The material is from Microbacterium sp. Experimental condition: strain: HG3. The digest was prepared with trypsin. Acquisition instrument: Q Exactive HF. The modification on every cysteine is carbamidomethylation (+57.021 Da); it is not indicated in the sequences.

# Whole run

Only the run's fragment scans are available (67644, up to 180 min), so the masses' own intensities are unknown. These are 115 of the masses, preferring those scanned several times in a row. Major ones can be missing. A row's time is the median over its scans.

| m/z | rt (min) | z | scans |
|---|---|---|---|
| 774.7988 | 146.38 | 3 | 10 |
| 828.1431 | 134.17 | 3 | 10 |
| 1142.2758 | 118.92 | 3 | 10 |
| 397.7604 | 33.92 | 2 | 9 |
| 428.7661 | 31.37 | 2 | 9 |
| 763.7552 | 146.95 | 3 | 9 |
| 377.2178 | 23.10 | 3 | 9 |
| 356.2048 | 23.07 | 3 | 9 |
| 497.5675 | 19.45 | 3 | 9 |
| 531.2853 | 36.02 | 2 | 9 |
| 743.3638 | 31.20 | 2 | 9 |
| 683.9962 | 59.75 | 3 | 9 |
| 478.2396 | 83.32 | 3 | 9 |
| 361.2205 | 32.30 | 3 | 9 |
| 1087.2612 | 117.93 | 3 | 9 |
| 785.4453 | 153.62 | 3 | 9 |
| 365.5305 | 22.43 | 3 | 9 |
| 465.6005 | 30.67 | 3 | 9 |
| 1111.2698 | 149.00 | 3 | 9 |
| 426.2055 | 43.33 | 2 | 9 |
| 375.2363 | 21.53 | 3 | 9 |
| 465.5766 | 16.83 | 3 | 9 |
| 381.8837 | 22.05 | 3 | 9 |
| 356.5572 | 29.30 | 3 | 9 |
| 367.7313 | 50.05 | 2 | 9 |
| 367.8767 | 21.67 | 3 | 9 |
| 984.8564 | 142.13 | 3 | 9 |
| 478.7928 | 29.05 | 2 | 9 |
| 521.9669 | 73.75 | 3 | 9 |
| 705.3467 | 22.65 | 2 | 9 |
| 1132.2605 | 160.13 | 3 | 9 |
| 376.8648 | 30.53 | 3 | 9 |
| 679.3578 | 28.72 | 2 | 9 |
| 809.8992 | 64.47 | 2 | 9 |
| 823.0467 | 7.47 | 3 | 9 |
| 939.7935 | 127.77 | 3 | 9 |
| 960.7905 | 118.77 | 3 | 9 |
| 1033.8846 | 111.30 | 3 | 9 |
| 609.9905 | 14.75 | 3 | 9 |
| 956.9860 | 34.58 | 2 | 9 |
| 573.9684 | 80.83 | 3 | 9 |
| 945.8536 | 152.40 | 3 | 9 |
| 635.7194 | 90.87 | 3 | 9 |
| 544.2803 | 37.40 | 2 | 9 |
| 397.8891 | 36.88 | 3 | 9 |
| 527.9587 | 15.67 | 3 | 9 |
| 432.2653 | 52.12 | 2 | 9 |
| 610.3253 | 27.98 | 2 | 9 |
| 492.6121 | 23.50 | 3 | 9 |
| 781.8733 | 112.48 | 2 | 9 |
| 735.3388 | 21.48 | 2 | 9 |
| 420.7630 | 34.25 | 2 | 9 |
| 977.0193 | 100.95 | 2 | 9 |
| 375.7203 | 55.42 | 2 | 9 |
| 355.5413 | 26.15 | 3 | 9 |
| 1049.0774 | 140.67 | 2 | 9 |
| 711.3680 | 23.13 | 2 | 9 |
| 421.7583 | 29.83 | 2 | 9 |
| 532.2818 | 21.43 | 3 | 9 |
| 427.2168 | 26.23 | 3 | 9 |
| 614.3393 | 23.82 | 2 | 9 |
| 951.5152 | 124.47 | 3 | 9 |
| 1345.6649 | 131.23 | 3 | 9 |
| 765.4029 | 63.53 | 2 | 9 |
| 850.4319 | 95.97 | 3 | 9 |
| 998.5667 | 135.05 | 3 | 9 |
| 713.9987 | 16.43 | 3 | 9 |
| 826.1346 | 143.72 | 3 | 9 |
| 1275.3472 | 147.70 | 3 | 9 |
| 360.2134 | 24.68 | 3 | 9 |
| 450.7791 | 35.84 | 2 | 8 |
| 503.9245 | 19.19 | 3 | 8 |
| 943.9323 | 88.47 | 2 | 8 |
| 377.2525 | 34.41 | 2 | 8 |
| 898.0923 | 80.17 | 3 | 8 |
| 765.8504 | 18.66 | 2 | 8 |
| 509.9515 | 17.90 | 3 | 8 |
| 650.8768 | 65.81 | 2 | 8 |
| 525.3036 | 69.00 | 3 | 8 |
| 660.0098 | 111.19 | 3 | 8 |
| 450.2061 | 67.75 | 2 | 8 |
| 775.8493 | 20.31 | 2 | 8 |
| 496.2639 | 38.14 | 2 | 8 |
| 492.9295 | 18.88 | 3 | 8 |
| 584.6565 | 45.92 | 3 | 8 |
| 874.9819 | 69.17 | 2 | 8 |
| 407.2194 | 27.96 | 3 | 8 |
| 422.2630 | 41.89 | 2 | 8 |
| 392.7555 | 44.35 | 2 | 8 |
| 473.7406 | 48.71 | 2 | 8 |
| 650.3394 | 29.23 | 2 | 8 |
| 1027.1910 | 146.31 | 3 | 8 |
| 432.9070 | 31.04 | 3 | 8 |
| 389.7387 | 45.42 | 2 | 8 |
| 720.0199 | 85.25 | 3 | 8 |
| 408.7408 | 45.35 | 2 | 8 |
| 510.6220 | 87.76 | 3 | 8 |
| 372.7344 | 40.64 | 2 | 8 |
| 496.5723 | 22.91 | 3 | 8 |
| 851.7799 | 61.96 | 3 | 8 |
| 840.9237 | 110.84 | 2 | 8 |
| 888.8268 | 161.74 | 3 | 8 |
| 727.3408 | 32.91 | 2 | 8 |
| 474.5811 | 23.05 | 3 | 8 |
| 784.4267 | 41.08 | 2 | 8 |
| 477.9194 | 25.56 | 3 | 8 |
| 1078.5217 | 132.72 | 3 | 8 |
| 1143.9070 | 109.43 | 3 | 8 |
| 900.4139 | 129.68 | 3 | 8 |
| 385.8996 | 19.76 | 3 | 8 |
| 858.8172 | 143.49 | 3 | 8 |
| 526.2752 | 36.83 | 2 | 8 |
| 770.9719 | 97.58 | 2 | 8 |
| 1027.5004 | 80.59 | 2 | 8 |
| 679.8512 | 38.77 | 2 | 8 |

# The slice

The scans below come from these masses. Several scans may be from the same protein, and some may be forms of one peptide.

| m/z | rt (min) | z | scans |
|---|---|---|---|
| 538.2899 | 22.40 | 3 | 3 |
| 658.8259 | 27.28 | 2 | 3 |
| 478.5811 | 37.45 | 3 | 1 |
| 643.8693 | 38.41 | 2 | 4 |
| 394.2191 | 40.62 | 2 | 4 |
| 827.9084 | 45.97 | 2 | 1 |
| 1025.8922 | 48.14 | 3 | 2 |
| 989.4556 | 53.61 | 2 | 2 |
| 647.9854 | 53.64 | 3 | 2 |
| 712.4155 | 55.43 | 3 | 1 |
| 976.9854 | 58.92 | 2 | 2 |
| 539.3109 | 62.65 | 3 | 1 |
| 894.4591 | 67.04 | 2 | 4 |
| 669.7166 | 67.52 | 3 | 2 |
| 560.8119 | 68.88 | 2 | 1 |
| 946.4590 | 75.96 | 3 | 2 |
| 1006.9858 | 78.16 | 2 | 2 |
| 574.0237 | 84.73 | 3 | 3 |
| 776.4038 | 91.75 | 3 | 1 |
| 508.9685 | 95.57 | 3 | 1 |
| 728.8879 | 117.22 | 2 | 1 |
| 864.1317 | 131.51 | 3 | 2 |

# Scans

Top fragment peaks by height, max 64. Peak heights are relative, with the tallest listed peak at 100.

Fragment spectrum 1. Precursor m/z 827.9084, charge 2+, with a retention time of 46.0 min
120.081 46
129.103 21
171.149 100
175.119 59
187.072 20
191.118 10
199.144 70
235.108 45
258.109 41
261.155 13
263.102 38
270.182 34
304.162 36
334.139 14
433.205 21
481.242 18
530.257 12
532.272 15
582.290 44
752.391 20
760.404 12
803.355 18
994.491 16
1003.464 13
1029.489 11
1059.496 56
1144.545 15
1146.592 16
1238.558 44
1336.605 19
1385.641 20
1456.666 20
Interpreted peaks: 261.155 y2+, 481.242 y4+, 582.290 y5+, 752.391 y7+, 994.491 y9+, 1238.558 y11+, 1385.641 y12+, 1456.666 y13+, 199.144 b2+, 270.182 b3+, 532.272 b5+, 129.103 y1-H2O+, 171.149 a2+, 235.108 internal-FD-CO, 263.102 internal-FD, 334.139 internal-AFD, 433.205 internal-VAFD, 120.081 imm. F
Call: VVAFDENQAVTGYNK, 99%

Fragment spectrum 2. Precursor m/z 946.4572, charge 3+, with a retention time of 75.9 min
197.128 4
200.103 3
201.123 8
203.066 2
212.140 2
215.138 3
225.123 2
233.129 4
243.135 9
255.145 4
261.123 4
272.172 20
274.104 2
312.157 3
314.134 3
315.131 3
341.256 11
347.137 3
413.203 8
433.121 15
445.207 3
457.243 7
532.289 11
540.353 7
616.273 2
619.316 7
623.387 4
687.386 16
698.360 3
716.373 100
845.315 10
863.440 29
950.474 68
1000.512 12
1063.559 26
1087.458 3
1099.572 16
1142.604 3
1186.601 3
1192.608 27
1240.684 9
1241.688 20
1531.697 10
Interpreted peaks: 272.172 y2+, 532.289 y4+, 619.316 y5+, 716.373 y6+, 863.440 y7+, 950.474 y8+, 1063.559 y9+, 1192.608 y10+, 341.256 b3+, 540.353 b5+, 687.386 b6+, 1000.512 b9+, 1099.572 b10+, 1186.601 b11+, 1531.697 b14+, 255.145 y2-NH3+, 698.360 y6-H2O+, 623.387 b6-CH4SO+, 200.103 internal-AQ, 201.123 internal-IS, 203.066 internal-SD, 215.138 internal-IE-CO, 225.123 internal-IE-H2O, 233.129 internal-PY-CO, 243.135 internal-IE, 261.123 internal-PY, 314.134 internal-PSE, 347.137 internal-AQM[Oxidation], 413.203 internal-PSEV, 433.121 internal-SDDD, 445.207 internal-PSPY
Call: KLVAQM[Oxidation]PSEVSDDDIEISFPSPYPR as its M+1 isotope, 99%

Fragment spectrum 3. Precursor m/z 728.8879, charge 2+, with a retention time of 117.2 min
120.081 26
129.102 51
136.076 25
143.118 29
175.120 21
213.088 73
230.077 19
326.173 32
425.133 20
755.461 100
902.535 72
Interpreted peaks: 755.461 y7+, 902.535 y8+, 230.077 b2+, 129.102 y1-H2O+, 425.133 b4-NH3+, 213.088 internal-PD, 326.173 internal-PDL, 120.081 imm. F
Call: DNPDLFPILDGLK, 90%

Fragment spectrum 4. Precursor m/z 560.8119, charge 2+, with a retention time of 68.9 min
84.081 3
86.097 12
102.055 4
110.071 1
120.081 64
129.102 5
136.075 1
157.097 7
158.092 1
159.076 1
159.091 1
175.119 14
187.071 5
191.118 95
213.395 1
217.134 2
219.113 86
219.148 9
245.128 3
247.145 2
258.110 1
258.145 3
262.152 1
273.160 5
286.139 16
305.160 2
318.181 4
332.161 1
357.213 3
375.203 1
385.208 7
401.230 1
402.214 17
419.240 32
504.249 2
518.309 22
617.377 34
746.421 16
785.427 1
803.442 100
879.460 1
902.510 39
Interpreted peaks: 175.119 y1+, 419.240 y3+, 518.309 y4+, 617.377 y5+, 746.421 y6+, 803.442 y7+, 902.510 y8+, 219.113 b2+, 318.181 b3+, 375.203 b4+, 504.249 b5+, 158.092 y1-NH3+, 305.160 y2-NH3+, 401.230 y3-H2O+, 402.214 y3-NH3+, 785.427 y7-H2O+, 191.118 a2+, 129.102 internal-VG-CO, 157.097 internal-VG, 159.076 internal-GE-CO, 187.071 internal-GE, 217.134 internal-PF-CO, 219.148 internal-FV-CO, 245.128 internal-PF, 247.145 internal-FV, 286.139 internal-VGE, 385.208 internal-VGEV, 102.055 imm. E, 120.081 imm. F
Call: AFVGEVVPFR, 99%

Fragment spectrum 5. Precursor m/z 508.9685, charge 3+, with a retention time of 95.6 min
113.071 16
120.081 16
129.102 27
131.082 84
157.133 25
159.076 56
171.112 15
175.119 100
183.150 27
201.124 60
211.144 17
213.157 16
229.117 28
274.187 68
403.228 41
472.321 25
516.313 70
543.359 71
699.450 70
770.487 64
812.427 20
Interpreted peaks: 175.119 y1+, 472.321 y4+, 543.359 y5+, 699.450 y7+, 770.487 y8+, 159.076 b2+, 131.082 a2+, 171.112 internal-VA, 183.150 internal-PI-CO, 211.144 internal-PI, 213.157 internal-IV
Call: GTSGAAPIVAGVAALIR as its M+1 isotope, 90%

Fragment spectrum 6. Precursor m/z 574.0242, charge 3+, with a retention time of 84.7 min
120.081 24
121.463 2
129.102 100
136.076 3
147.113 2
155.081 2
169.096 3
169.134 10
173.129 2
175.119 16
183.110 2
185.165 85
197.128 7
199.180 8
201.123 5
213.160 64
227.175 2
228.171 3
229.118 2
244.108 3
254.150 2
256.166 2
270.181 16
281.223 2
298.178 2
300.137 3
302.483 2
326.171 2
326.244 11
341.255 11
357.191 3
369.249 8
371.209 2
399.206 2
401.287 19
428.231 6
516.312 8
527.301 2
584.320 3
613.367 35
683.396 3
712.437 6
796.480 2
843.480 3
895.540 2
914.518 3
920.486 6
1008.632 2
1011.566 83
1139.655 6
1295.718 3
Interpreted peaks: 175.119 y1+, 401.287 y3+, 516.312 y4+, 613.367 y5+, 712.437 y6+, 843.480 y7+, 914.518 y8+, 1011.566 y9+, 1139.655 y10+, 213.160 b2+, 326.244 b3+, 1008.632 b10+, 185.165 a2+, 169.096 internal-PA, 169.134 internal-VP-CO, 197.128 internal-VP, 199.180 internal-LL-CO, 201.123 internal-DL-CO, 227.175 internal-LL, 228.171 internal-VK, 229.118 internal-DL, 256.166 internal-VGV, 270.181 internal-LVG, 300.137 internal-PAM, 326.171 internal-PDL, 369.249 internal-VLVG, 399.206 internal-PAMV, 428.231 internal-KPAM
Call: IVLVGVKPAMVPDLLR, 99%

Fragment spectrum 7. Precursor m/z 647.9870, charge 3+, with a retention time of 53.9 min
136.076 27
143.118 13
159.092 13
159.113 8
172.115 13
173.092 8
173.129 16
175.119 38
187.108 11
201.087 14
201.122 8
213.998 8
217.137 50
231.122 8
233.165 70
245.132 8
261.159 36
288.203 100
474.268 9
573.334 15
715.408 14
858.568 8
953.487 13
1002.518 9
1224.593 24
Interpreted peaks: 175.119 y1+, 288.203 y2+, 474.268 y4+, 573.334 y5+, 715.408 y7+, 1002.518 y10+, 245.132 b2+, 217.137 a2+, 173.092 internal-AE-CO, 201.087 internal-AE, 159.092 imm. W
Call: MIDKHWESAEAAVADIR, 90%

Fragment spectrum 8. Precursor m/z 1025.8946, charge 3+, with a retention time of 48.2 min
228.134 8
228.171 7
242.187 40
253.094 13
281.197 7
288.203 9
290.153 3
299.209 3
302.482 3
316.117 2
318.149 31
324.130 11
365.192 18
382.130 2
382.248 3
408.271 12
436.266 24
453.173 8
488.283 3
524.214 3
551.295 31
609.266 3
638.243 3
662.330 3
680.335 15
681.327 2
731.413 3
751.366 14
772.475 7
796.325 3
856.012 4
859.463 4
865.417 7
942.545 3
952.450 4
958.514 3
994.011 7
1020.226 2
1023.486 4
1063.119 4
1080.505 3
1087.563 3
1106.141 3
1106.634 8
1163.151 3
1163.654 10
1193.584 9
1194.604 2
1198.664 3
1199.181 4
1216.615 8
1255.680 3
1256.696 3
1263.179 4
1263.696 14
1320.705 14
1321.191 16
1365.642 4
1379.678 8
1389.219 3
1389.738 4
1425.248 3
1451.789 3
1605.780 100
Interpreted peaks: 772.475 y7+, 856.012 y15++, 1106.141 y21++, 1163.151 y22++, 1198.664 y23++, 1263.179 y24++, 1320.705 y25++, 1389.219 y26++, 228.171 b2+, 299.209 b3+, 436.266 b4+, 551.295 b5+, 680.335 b6+, 751.366 b7+, 865.417 b8+, 952.450 b9+, 1023.486 b10+, 1080.505 b11+, 1193.584 b12+, 1365.642 b14+, 1255.680 y11-NH3+, 281.197 b3-H2O+, 662.330 b6-H2O+, 408.271 a4+, 1020.226 precursor-NH3+++, 228.134 internal-GIG, 324.130 internal-AHD, 453.173 internal-AHDE
Call: VKAHDEANSAGIGDLVLINETRPLSATKR, 90%

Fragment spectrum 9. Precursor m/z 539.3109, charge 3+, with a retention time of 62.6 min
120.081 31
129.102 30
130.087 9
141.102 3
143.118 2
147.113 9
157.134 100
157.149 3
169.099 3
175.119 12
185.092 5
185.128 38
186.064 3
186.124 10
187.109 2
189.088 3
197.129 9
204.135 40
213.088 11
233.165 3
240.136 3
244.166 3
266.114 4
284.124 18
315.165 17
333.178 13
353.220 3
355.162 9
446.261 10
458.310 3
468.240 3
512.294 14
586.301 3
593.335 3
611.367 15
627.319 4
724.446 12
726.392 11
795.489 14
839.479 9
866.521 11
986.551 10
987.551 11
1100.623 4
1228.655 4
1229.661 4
Interpreted peaks: 147.113 y1+, 204.135 y2+, 333.178 y3+, 446.261 y4+, 593.335 y5+, 185.128 b2+, 129.102 y1-H2O+, 130.087 y1-NH3+, 186.124 y2-H2O+, 187.109 y2-NH3+, 315.165 y3-H2O+, 157.134 a2+, 120.081 imm. F
Call: AILGGRQDVLFIEGK, 90%

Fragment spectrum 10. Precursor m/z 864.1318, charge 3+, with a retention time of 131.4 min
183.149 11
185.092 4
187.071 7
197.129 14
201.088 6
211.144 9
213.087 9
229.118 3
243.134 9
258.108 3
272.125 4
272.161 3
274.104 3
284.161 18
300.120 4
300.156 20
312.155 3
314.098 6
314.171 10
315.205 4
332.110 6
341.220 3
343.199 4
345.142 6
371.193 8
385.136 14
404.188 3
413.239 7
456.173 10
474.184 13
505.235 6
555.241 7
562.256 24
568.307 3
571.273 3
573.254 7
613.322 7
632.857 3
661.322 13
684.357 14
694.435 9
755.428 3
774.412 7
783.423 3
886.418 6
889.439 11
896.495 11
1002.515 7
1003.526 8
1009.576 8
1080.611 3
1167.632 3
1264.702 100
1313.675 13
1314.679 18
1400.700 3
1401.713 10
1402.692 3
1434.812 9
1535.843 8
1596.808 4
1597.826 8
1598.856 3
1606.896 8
Interpreted peaks: no assignments
Call: no peptide assigned
A peptide near this m/z would explain some peaks: DAILEAAVPLPVSPDVLDIVGTGGDR/3 at m/z 863.80, with 187.071 b2+, 300.156 b3+, 404.188 y4+, 413.239 b4+, 505.235 y5+, 562.256 y6+, 613.322 b6+, 661.322 y7+, 684.357 b7+, 774.412 y8+, 783.423 b8+, 889.439 y9+, 1002.515 y10+, 1313.675 y13+, 1400.700 y14+

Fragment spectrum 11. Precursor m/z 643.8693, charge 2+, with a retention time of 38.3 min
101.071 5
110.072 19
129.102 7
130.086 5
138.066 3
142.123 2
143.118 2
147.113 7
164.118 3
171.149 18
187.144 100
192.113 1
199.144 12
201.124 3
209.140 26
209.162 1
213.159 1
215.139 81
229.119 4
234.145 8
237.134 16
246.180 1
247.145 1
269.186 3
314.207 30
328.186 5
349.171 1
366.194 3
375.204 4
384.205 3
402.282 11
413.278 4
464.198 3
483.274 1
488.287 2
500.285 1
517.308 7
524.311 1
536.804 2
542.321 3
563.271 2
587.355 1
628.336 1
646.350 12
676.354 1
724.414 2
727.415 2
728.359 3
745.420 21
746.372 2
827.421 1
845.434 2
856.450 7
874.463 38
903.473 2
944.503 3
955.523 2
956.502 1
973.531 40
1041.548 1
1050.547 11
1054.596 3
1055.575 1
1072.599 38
Interpreted peaks: 147.113 y1+, 246.180 y2+, 402.282 y3+, 517.308 y4+, 646.350 y5+, 745.420 y6+, 874.463 y7+, 973.531 y8+, 1072.599 y9+, 536.804 y9++, 215.139 b2+, 314.207 b3+, 413.278 b4+, 542.321 b5+, 1041.548 b9+, 129.102 y1-H2O+, 130.086 y1-NH3+, 500.285 y4-NH3+, 628.336 y5-H2O+, 727.415 y6-H2O+, 856.450 y7-H2O+, 955.523 y8-H2O+, 956.502 y8-NH3+, 1054.596 y9-H2O+, 1055.575 y9-NH3+, 524.311 b5-H2O+, 187.144 a2+, 171.149 internal-VV-CO, 199.144 internal-VV, 201.124 internal-VE-CO, 213.159 internal-IV, 229.119 internal-VE, 328.186 internal-VVE
Call: TIVVEVEDRVK, 99%
Probable co-eluting peptide: HVFVQLVDDSK/2 at m/z 643.84, with 234.145 y2+, 237.134 b2+, 349.171 y3+, 384.205 b3+, 464.198 y4+, 483.274 b4+, 563.271 y5+, 676.354 y6+, 724.414 b6+, 903.473 y8+, 1050.547 y9+

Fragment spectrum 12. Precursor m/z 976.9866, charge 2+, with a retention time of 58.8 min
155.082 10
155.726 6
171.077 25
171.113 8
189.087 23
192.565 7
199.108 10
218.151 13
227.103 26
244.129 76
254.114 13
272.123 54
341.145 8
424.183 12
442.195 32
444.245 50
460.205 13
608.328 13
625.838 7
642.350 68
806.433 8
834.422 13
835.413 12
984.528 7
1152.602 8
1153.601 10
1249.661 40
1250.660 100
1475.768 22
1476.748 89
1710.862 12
Interpreted peaks: 218.151 y2+, 444.245 y4+, 642.350 y6+, 984.528 y9+, 1152.602 y11+, 1249.661 y12+, 1475.768 y14+, 189.087 b2+, 171.077 b2-H2O+, 272.123 b3-H2O+, 460.205 b5-H2O+, 171.113 internal-TP-CO, 199.108 internal-TP, 227.103 internal-PE, 1153.601 y11+ iso1
Call: STTSTPEPPAGWVPTPEAK, 90%

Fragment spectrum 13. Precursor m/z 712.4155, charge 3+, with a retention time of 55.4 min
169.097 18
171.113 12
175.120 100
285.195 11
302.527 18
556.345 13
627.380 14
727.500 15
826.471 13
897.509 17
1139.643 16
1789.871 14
Interpreted peaks: 175.120 y1+, 727.500 y6+, 1139.643 y10+, 285.195 b3+, 556.345 b6+, 627.380 b7+, 826.471 b10+, 897.509 b11+, 169.097 b2-NH3+, 171.113 internal-GL
Call: KGVTGLAAGAAVPAEDIALVRR, 65% or KGVTGLAAGAAVPAEDLALVRR, 20%
Leucine and isoleucine cannot be told apart here.

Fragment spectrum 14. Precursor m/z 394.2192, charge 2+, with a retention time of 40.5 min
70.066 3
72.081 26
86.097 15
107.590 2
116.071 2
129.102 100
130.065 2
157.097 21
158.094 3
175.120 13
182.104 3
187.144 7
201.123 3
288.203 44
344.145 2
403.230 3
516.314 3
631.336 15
Interpreted peaks: 175.120 y1+, 288.203 y2+, 403.230 y3+, 516.314 y4+, 631.336 y5+, 157.097 b2+, 158.094 y1-NH3+, 129.102 a2+, 344.145 internal-DLD, 72.081 imm. V, 86.097 imm. L/I
Call: GVDLDLR, 95%

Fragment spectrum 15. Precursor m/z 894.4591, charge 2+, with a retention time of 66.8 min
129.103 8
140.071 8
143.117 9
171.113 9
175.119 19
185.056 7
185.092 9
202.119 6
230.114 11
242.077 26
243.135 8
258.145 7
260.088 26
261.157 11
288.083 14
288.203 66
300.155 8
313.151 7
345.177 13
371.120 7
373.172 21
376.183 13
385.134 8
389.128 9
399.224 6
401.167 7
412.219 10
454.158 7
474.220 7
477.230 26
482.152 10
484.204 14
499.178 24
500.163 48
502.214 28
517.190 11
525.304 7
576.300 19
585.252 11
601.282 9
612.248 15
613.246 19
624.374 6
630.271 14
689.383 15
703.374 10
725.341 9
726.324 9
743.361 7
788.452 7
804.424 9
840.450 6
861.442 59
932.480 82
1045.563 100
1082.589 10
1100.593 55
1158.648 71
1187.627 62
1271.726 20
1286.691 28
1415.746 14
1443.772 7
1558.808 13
Interpreted peaks: 175.119 y1+, 288.203 y2+, 703.374 y6+, 804.424 y7+, 861.442 y8+, 932.480 y9+, 1045.563 y10+, 1158.648 y11+, 1271.726 y12+, 1443.772 y14+, 1558.808 y15+, 230.114 b2+, 517.190 b5+, 630.271 b6+, 743.361 b7+, 385.134 b4-NH3+, 499.178 b5-H2O+, 500.163 b5-NH3+, 613.246 b6-NH3+, 725.341 b7-H2O+, 726.324 b7-NH3+, 202.119 a2+, 288.083 internal-DGD, 345.177 internal-GTSV, 389.128 internal-TDGD, 399.224 internal-GDII, 401.167 internal-DGDI
Call: QTDGDIIIAGTSVNDIR, 99%

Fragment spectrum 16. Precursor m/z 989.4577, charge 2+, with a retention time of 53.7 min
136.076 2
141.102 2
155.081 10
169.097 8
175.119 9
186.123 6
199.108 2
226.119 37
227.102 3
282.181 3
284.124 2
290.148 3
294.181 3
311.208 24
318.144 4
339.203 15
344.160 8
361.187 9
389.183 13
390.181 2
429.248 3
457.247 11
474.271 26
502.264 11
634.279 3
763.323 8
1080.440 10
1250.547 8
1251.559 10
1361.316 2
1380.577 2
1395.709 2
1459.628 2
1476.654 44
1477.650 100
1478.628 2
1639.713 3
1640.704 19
Interpreted peaks: 175.119 y1+, 290.148 y2+, 634.279 y5+, 763.323 y6+, 1080.440 y9+, 1250.547 y11+, 1476.654 y13+, 1639.713 y14+, 155.081 b2+, 226.119 b3+, 339.203 b4+, 502.264 b5+, 1459.628 y13-NH3+, 311.208 a4+, 474.271 a5+, 282.181 internal-PAL, 284.124 internal-PEG, 136.076 imm. Y, 1251.559 y11+ iso1
Call: GPALYPEGITTDESQEDR, 99%

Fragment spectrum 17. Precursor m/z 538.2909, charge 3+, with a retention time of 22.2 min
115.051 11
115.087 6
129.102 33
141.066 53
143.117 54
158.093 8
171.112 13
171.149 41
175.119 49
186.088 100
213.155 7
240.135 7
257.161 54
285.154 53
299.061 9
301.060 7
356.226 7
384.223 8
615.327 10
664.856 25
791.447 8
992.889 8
Interpreted peaks: 175.119 y1+, 791.447 y6+, 615.327 y10++, 664.856 y11++, 115.051 b2+, 186.088 b3+, 285.154 b4+, 384.223 b5+, 158.093 a3+, 257.161 a4+, 356.226 a5+, 143.117 internal-AV-CO, 171.112 internal-AV
Call: GGAVVVSHDREFLAR, 90%

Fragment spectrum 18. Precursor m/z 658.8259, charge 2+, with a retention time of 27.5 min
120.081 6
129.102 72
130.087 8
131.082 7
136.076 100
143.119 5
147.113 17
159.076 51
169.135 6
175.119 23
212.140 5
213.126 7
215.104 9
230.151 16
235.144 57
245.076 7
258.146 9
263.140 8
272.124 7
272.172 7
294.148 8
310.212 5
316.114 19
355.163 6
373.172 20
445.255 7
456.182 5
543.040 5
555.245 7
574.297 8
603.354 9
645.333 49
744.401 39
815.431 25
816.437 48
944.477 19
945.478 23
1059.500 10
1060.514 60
Interpreted peaks: 175.119 y1+, 445.255 y4+, 574.297 y5+, 645.333 y6+, 744.401 y7+, 815.431 y8+, 944.477 y9+, 1059.500 y10+, 159.076 b2+, 258.146 b3+, 373.172 b4+, 355.163 b4-H2O+, 555.245 b6-H2O+, 131.082 a2+, 230.151 a3+, 272.124 internal-GVD, 316.114 internal-DEA
Call: TGVDEAVAEQAAR, 99%

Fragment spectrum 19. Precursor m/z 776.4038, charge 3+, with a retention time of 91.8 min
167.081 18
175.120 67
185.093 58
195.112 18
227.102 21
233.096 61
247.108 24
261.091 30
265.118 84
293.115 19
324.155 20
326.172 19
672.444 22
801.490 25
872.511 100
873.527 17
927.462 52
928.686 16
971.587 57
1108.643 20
Interpreted peaks: 175.120 y1+, 672.444 y6+, 801.490 y7+, 872.511 y8+, 971.587 y9+, 1108.643 y10+, 293.115 b2+, 265.118 a2+, 195.112 internal-PP, 227.102 internal-PE, 324.155 internal-PPE, 326.172 internal-PEV
Call: EYPPEVYGGAGVHVAELVTALR, 90%

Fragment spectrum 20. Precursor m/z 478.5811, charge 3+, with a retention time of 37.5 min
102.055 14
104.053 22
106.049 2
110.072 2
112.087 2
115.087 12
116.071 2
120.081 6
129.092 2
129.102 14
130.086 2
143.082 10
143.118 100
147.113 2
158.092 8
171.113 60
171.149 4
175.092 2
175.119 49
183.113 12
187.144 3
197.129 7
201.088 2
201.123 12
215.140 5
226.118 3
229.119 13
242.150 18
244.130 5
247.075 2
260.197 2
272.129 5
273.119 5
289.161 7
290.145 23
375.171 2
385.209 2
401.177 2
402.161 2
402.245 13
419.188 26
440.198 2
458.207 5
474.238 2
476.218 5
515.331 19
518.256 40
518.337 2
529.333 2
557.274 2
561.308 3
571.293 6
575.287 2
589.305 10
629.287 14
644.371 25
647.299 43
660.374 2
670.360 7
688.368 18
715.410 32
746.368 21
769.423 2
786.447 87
Interpreted peaks: 175.119 y1+, 290.145 y2+, 419.188 y3+, 518.256 y4+, 647.299 y5+, 746.368 y6+, 247.075 b2+, 375.171 b3+, 476.218 b4+, 589.305 b5+, 688.368 b6+, 158.092 y1-NH3+, 273.119 y2-NH3+, 401.177 y3-H2O+, 402.161 y3-NH3+, 629.287 y5-H2O+, 458.207 b4-H2O+, 571.293 b5-H2O+, 670.360 b6-H2O+, 769.423 b7-H2O+, 561.308 a5+, 660.374 a6+, 102.055 imm. E, 104.053 imm. M, 112.087 imm. R-NH3
Call: MDKTIVVEVEDR, 99%
Probable co-eluting peptide: AVAAELLNR/2 at m/z 478.78, with 171.113 b2+, 242.150 b3+, 289.161 y2+, 402.245 y3+, 515.331 y4+, 644.371 y5+, 715.410 y6+, 786.447 y7+

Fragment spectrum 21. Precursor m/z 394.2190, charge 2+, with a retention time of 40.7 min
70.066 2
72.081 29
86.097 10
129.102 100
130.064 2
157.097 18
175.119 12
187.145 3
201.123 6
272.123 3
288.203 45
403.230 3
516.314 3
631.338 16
Same precursor as scan 14 and at about the same time. Shared peaks include scan 14's b2+, y1+, y2+, y3+, y4+ and y5+.
Interpreted peaks: 175.119 y1+, 288.203 y2+, 403.230 y3+, 516.314 y4+, 631.338 y5+, 157.097 b2+, 272.123 b3+, 129.102 a2+, 72.081 imm. V, 86.097 imm. L/I
Call: GVDLDLR, 95%

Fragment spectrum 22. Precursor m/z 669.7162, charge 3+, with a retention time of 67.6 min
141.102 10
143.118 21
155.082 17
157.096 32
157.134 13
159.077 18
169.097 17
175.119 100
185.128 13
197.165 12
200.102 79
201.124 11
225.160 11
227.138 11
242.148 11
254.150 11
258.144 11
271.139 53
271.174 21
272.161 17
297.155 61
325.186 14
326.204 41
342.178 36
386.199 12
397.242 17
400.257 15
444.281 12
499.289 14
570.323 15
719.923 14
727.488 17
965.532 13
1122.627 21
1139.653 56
Interpreted peaks: 175.119 y1+, 727.488 y6+, 1139.653 y10+, 157.096 b2+, 258.144 b3+, 499.289 b6+, 570.323 b7+, 965.532 b12+, 1122.627 y10-NH3+, 297.155 b4-H2O+, 141.102 internal-PA-CO, 157.134 internal-LA-CO, 159.077 internal-TG, 169.097 internal-PA, 185.128 internal-LA, 200.102 internal-AAG, 201.124 internal-VT, 242.148 internal-GLA, 254.150 internal-TGL-H2O, 271.139 internal-AAGA, 272.161 internal-TGL
Call: GVTGLAAGAAVPAEDIALVRR, 65% or GVTGLAAGAAVPAEDLALVRR, 20%
Leucine and isoleucine cannot be told apart here.

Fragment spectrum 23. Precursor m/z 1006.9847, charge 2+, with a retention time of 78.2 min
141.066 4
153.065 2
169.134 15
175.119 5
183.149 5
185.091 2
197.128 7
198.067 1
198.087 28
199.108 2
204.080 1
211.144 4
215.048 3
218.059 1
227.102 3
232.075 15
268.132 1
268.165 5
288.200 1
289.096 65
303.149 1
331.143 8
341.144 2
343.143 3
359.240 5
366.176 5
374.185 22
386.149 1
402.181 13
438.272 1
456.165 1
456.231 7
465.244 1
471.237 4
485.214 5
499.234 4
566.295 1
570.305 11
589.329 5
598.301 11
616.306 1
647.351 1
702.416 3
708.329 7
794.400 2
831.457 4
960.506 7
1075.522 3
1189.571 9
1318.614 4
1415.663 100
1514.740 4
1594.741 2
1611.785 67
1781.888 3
Interpreted peaks: 175.119 y1+, 288.200 y2+, 359.240 y3+, 589.329 y5+, 702.416 y6+, 831.457 y7+, 960.506 y8+, 1075.522 y9+, 1189.571 y10+, 1318.614 y11+, 1415.663 y12+, 708.329 y12++, 1514.740 y13+, 1611.785 y14+, 1781.888 y16+, 232.075 b2+, 289.096 b3+, 402.181 b4+, 499.234 b5+, 598.301 b6+, 204.080 a2+, 374.185 a4+, 471.237 a5+, 570.305 a6+, 169.134 internal-PV-CO, 183.149 internal-LP-CO, 197.128 internal-PV, 199.108 internal-PE-CO, 211.144 internal-LP, 218.059 internal-CG, 227.102 internal-PE, 268.165 internal-GLP, 331.143 internal-CGL, 341.144 internal-PEN
Call: ACGLPVPENDEEITEALR, 99%

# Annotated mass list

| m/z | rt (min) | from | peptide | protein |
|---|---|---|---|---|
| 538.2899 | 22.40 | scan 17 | GGAVVVSHDREFLAR | - |
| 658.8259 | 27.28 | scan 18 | TGVDEAVAEQAAR | - |
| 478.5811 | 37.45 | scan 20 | MDKTIVVEVEDR | rpsQ |
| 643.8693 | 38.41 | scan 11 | TIVVEVEDRVK | rpsQ |
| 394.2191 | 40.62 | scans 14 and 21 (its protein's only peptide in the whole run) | GVDLDLR | 4-aminobutyrate aminotransferase (A0A4Y3QKP1) (rests on one peptide) |
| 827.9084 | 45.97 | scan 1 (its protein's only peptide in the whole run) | VVAFDENQAVTGYNK | APC family permease (A0AAJ5SGP1) (rests on one peptide) |
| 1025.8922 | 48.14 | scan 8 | VKAHDEANSAGIGDLVLINETRPLSATKR | rpsQ |
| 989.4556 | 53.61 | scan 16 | GPALYPEGITTDESQEDR | - |
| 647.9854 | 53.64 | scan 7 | MIDKHWESAEAAVADIR | - |
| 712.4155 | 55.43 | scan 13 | KGVTGLAAGAAVPAEDIALVRR (I or L uncertain) | proC |
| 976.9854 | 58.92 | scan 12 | STTSTPEPPAGWVPTPEAK | - |
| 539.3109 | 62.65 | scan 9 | AILGGRQDVLFIEGK | - |
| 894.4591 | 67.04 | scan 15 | QTDGDIIIAGTSVNDIR | - |
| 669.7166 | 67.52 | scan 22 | GVTGLAAGAAVPAEDIALVRR (I or L uncertain) | proC |
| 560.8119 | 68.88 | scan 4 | AFVGEVVPFR | - |
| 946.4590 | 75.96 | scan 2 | KLVAQM[Oxidation]PSEVSDDDIEISFPSPYPR as its M+1 isotope | - |
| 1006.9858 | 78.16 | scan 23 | ACGLPVPENDEEITEALR | - |
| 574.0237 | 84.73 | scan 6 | IVLVGVKPAMVPDLLR | proC |
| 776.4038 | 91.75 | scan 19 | EYPPEVYGGAGVHVAELVTALR | - |
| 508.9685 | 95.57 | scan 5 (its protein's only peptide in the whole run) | GTSGAAPIVAGVAALIR as its M+1 isotope | S8 family serine peptidase (A0ACD4B2X0) (rests on one peptide) |
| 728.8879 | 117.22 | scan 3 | DNPDLFPILDGLK | - |
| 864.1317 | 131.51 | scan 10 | unknown | - |

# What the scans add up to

- Scans 6, 13 and 22: 3 peptides of Pyrroline-5-carboxylate reductase (proC, A0AAD3X123, Microbacterium maritypicum). These scans cover residues 75-90 and 137-158 of its 279 residues.
- Scans 8, 11 and 20: 3 peptides of Small ribosomal subunit protein uS17 (rpsQ, A0AAD3ZZC7, Microbacterium maritypicum). These scans cover residues 44-57 and 71-99 of its 110 residues.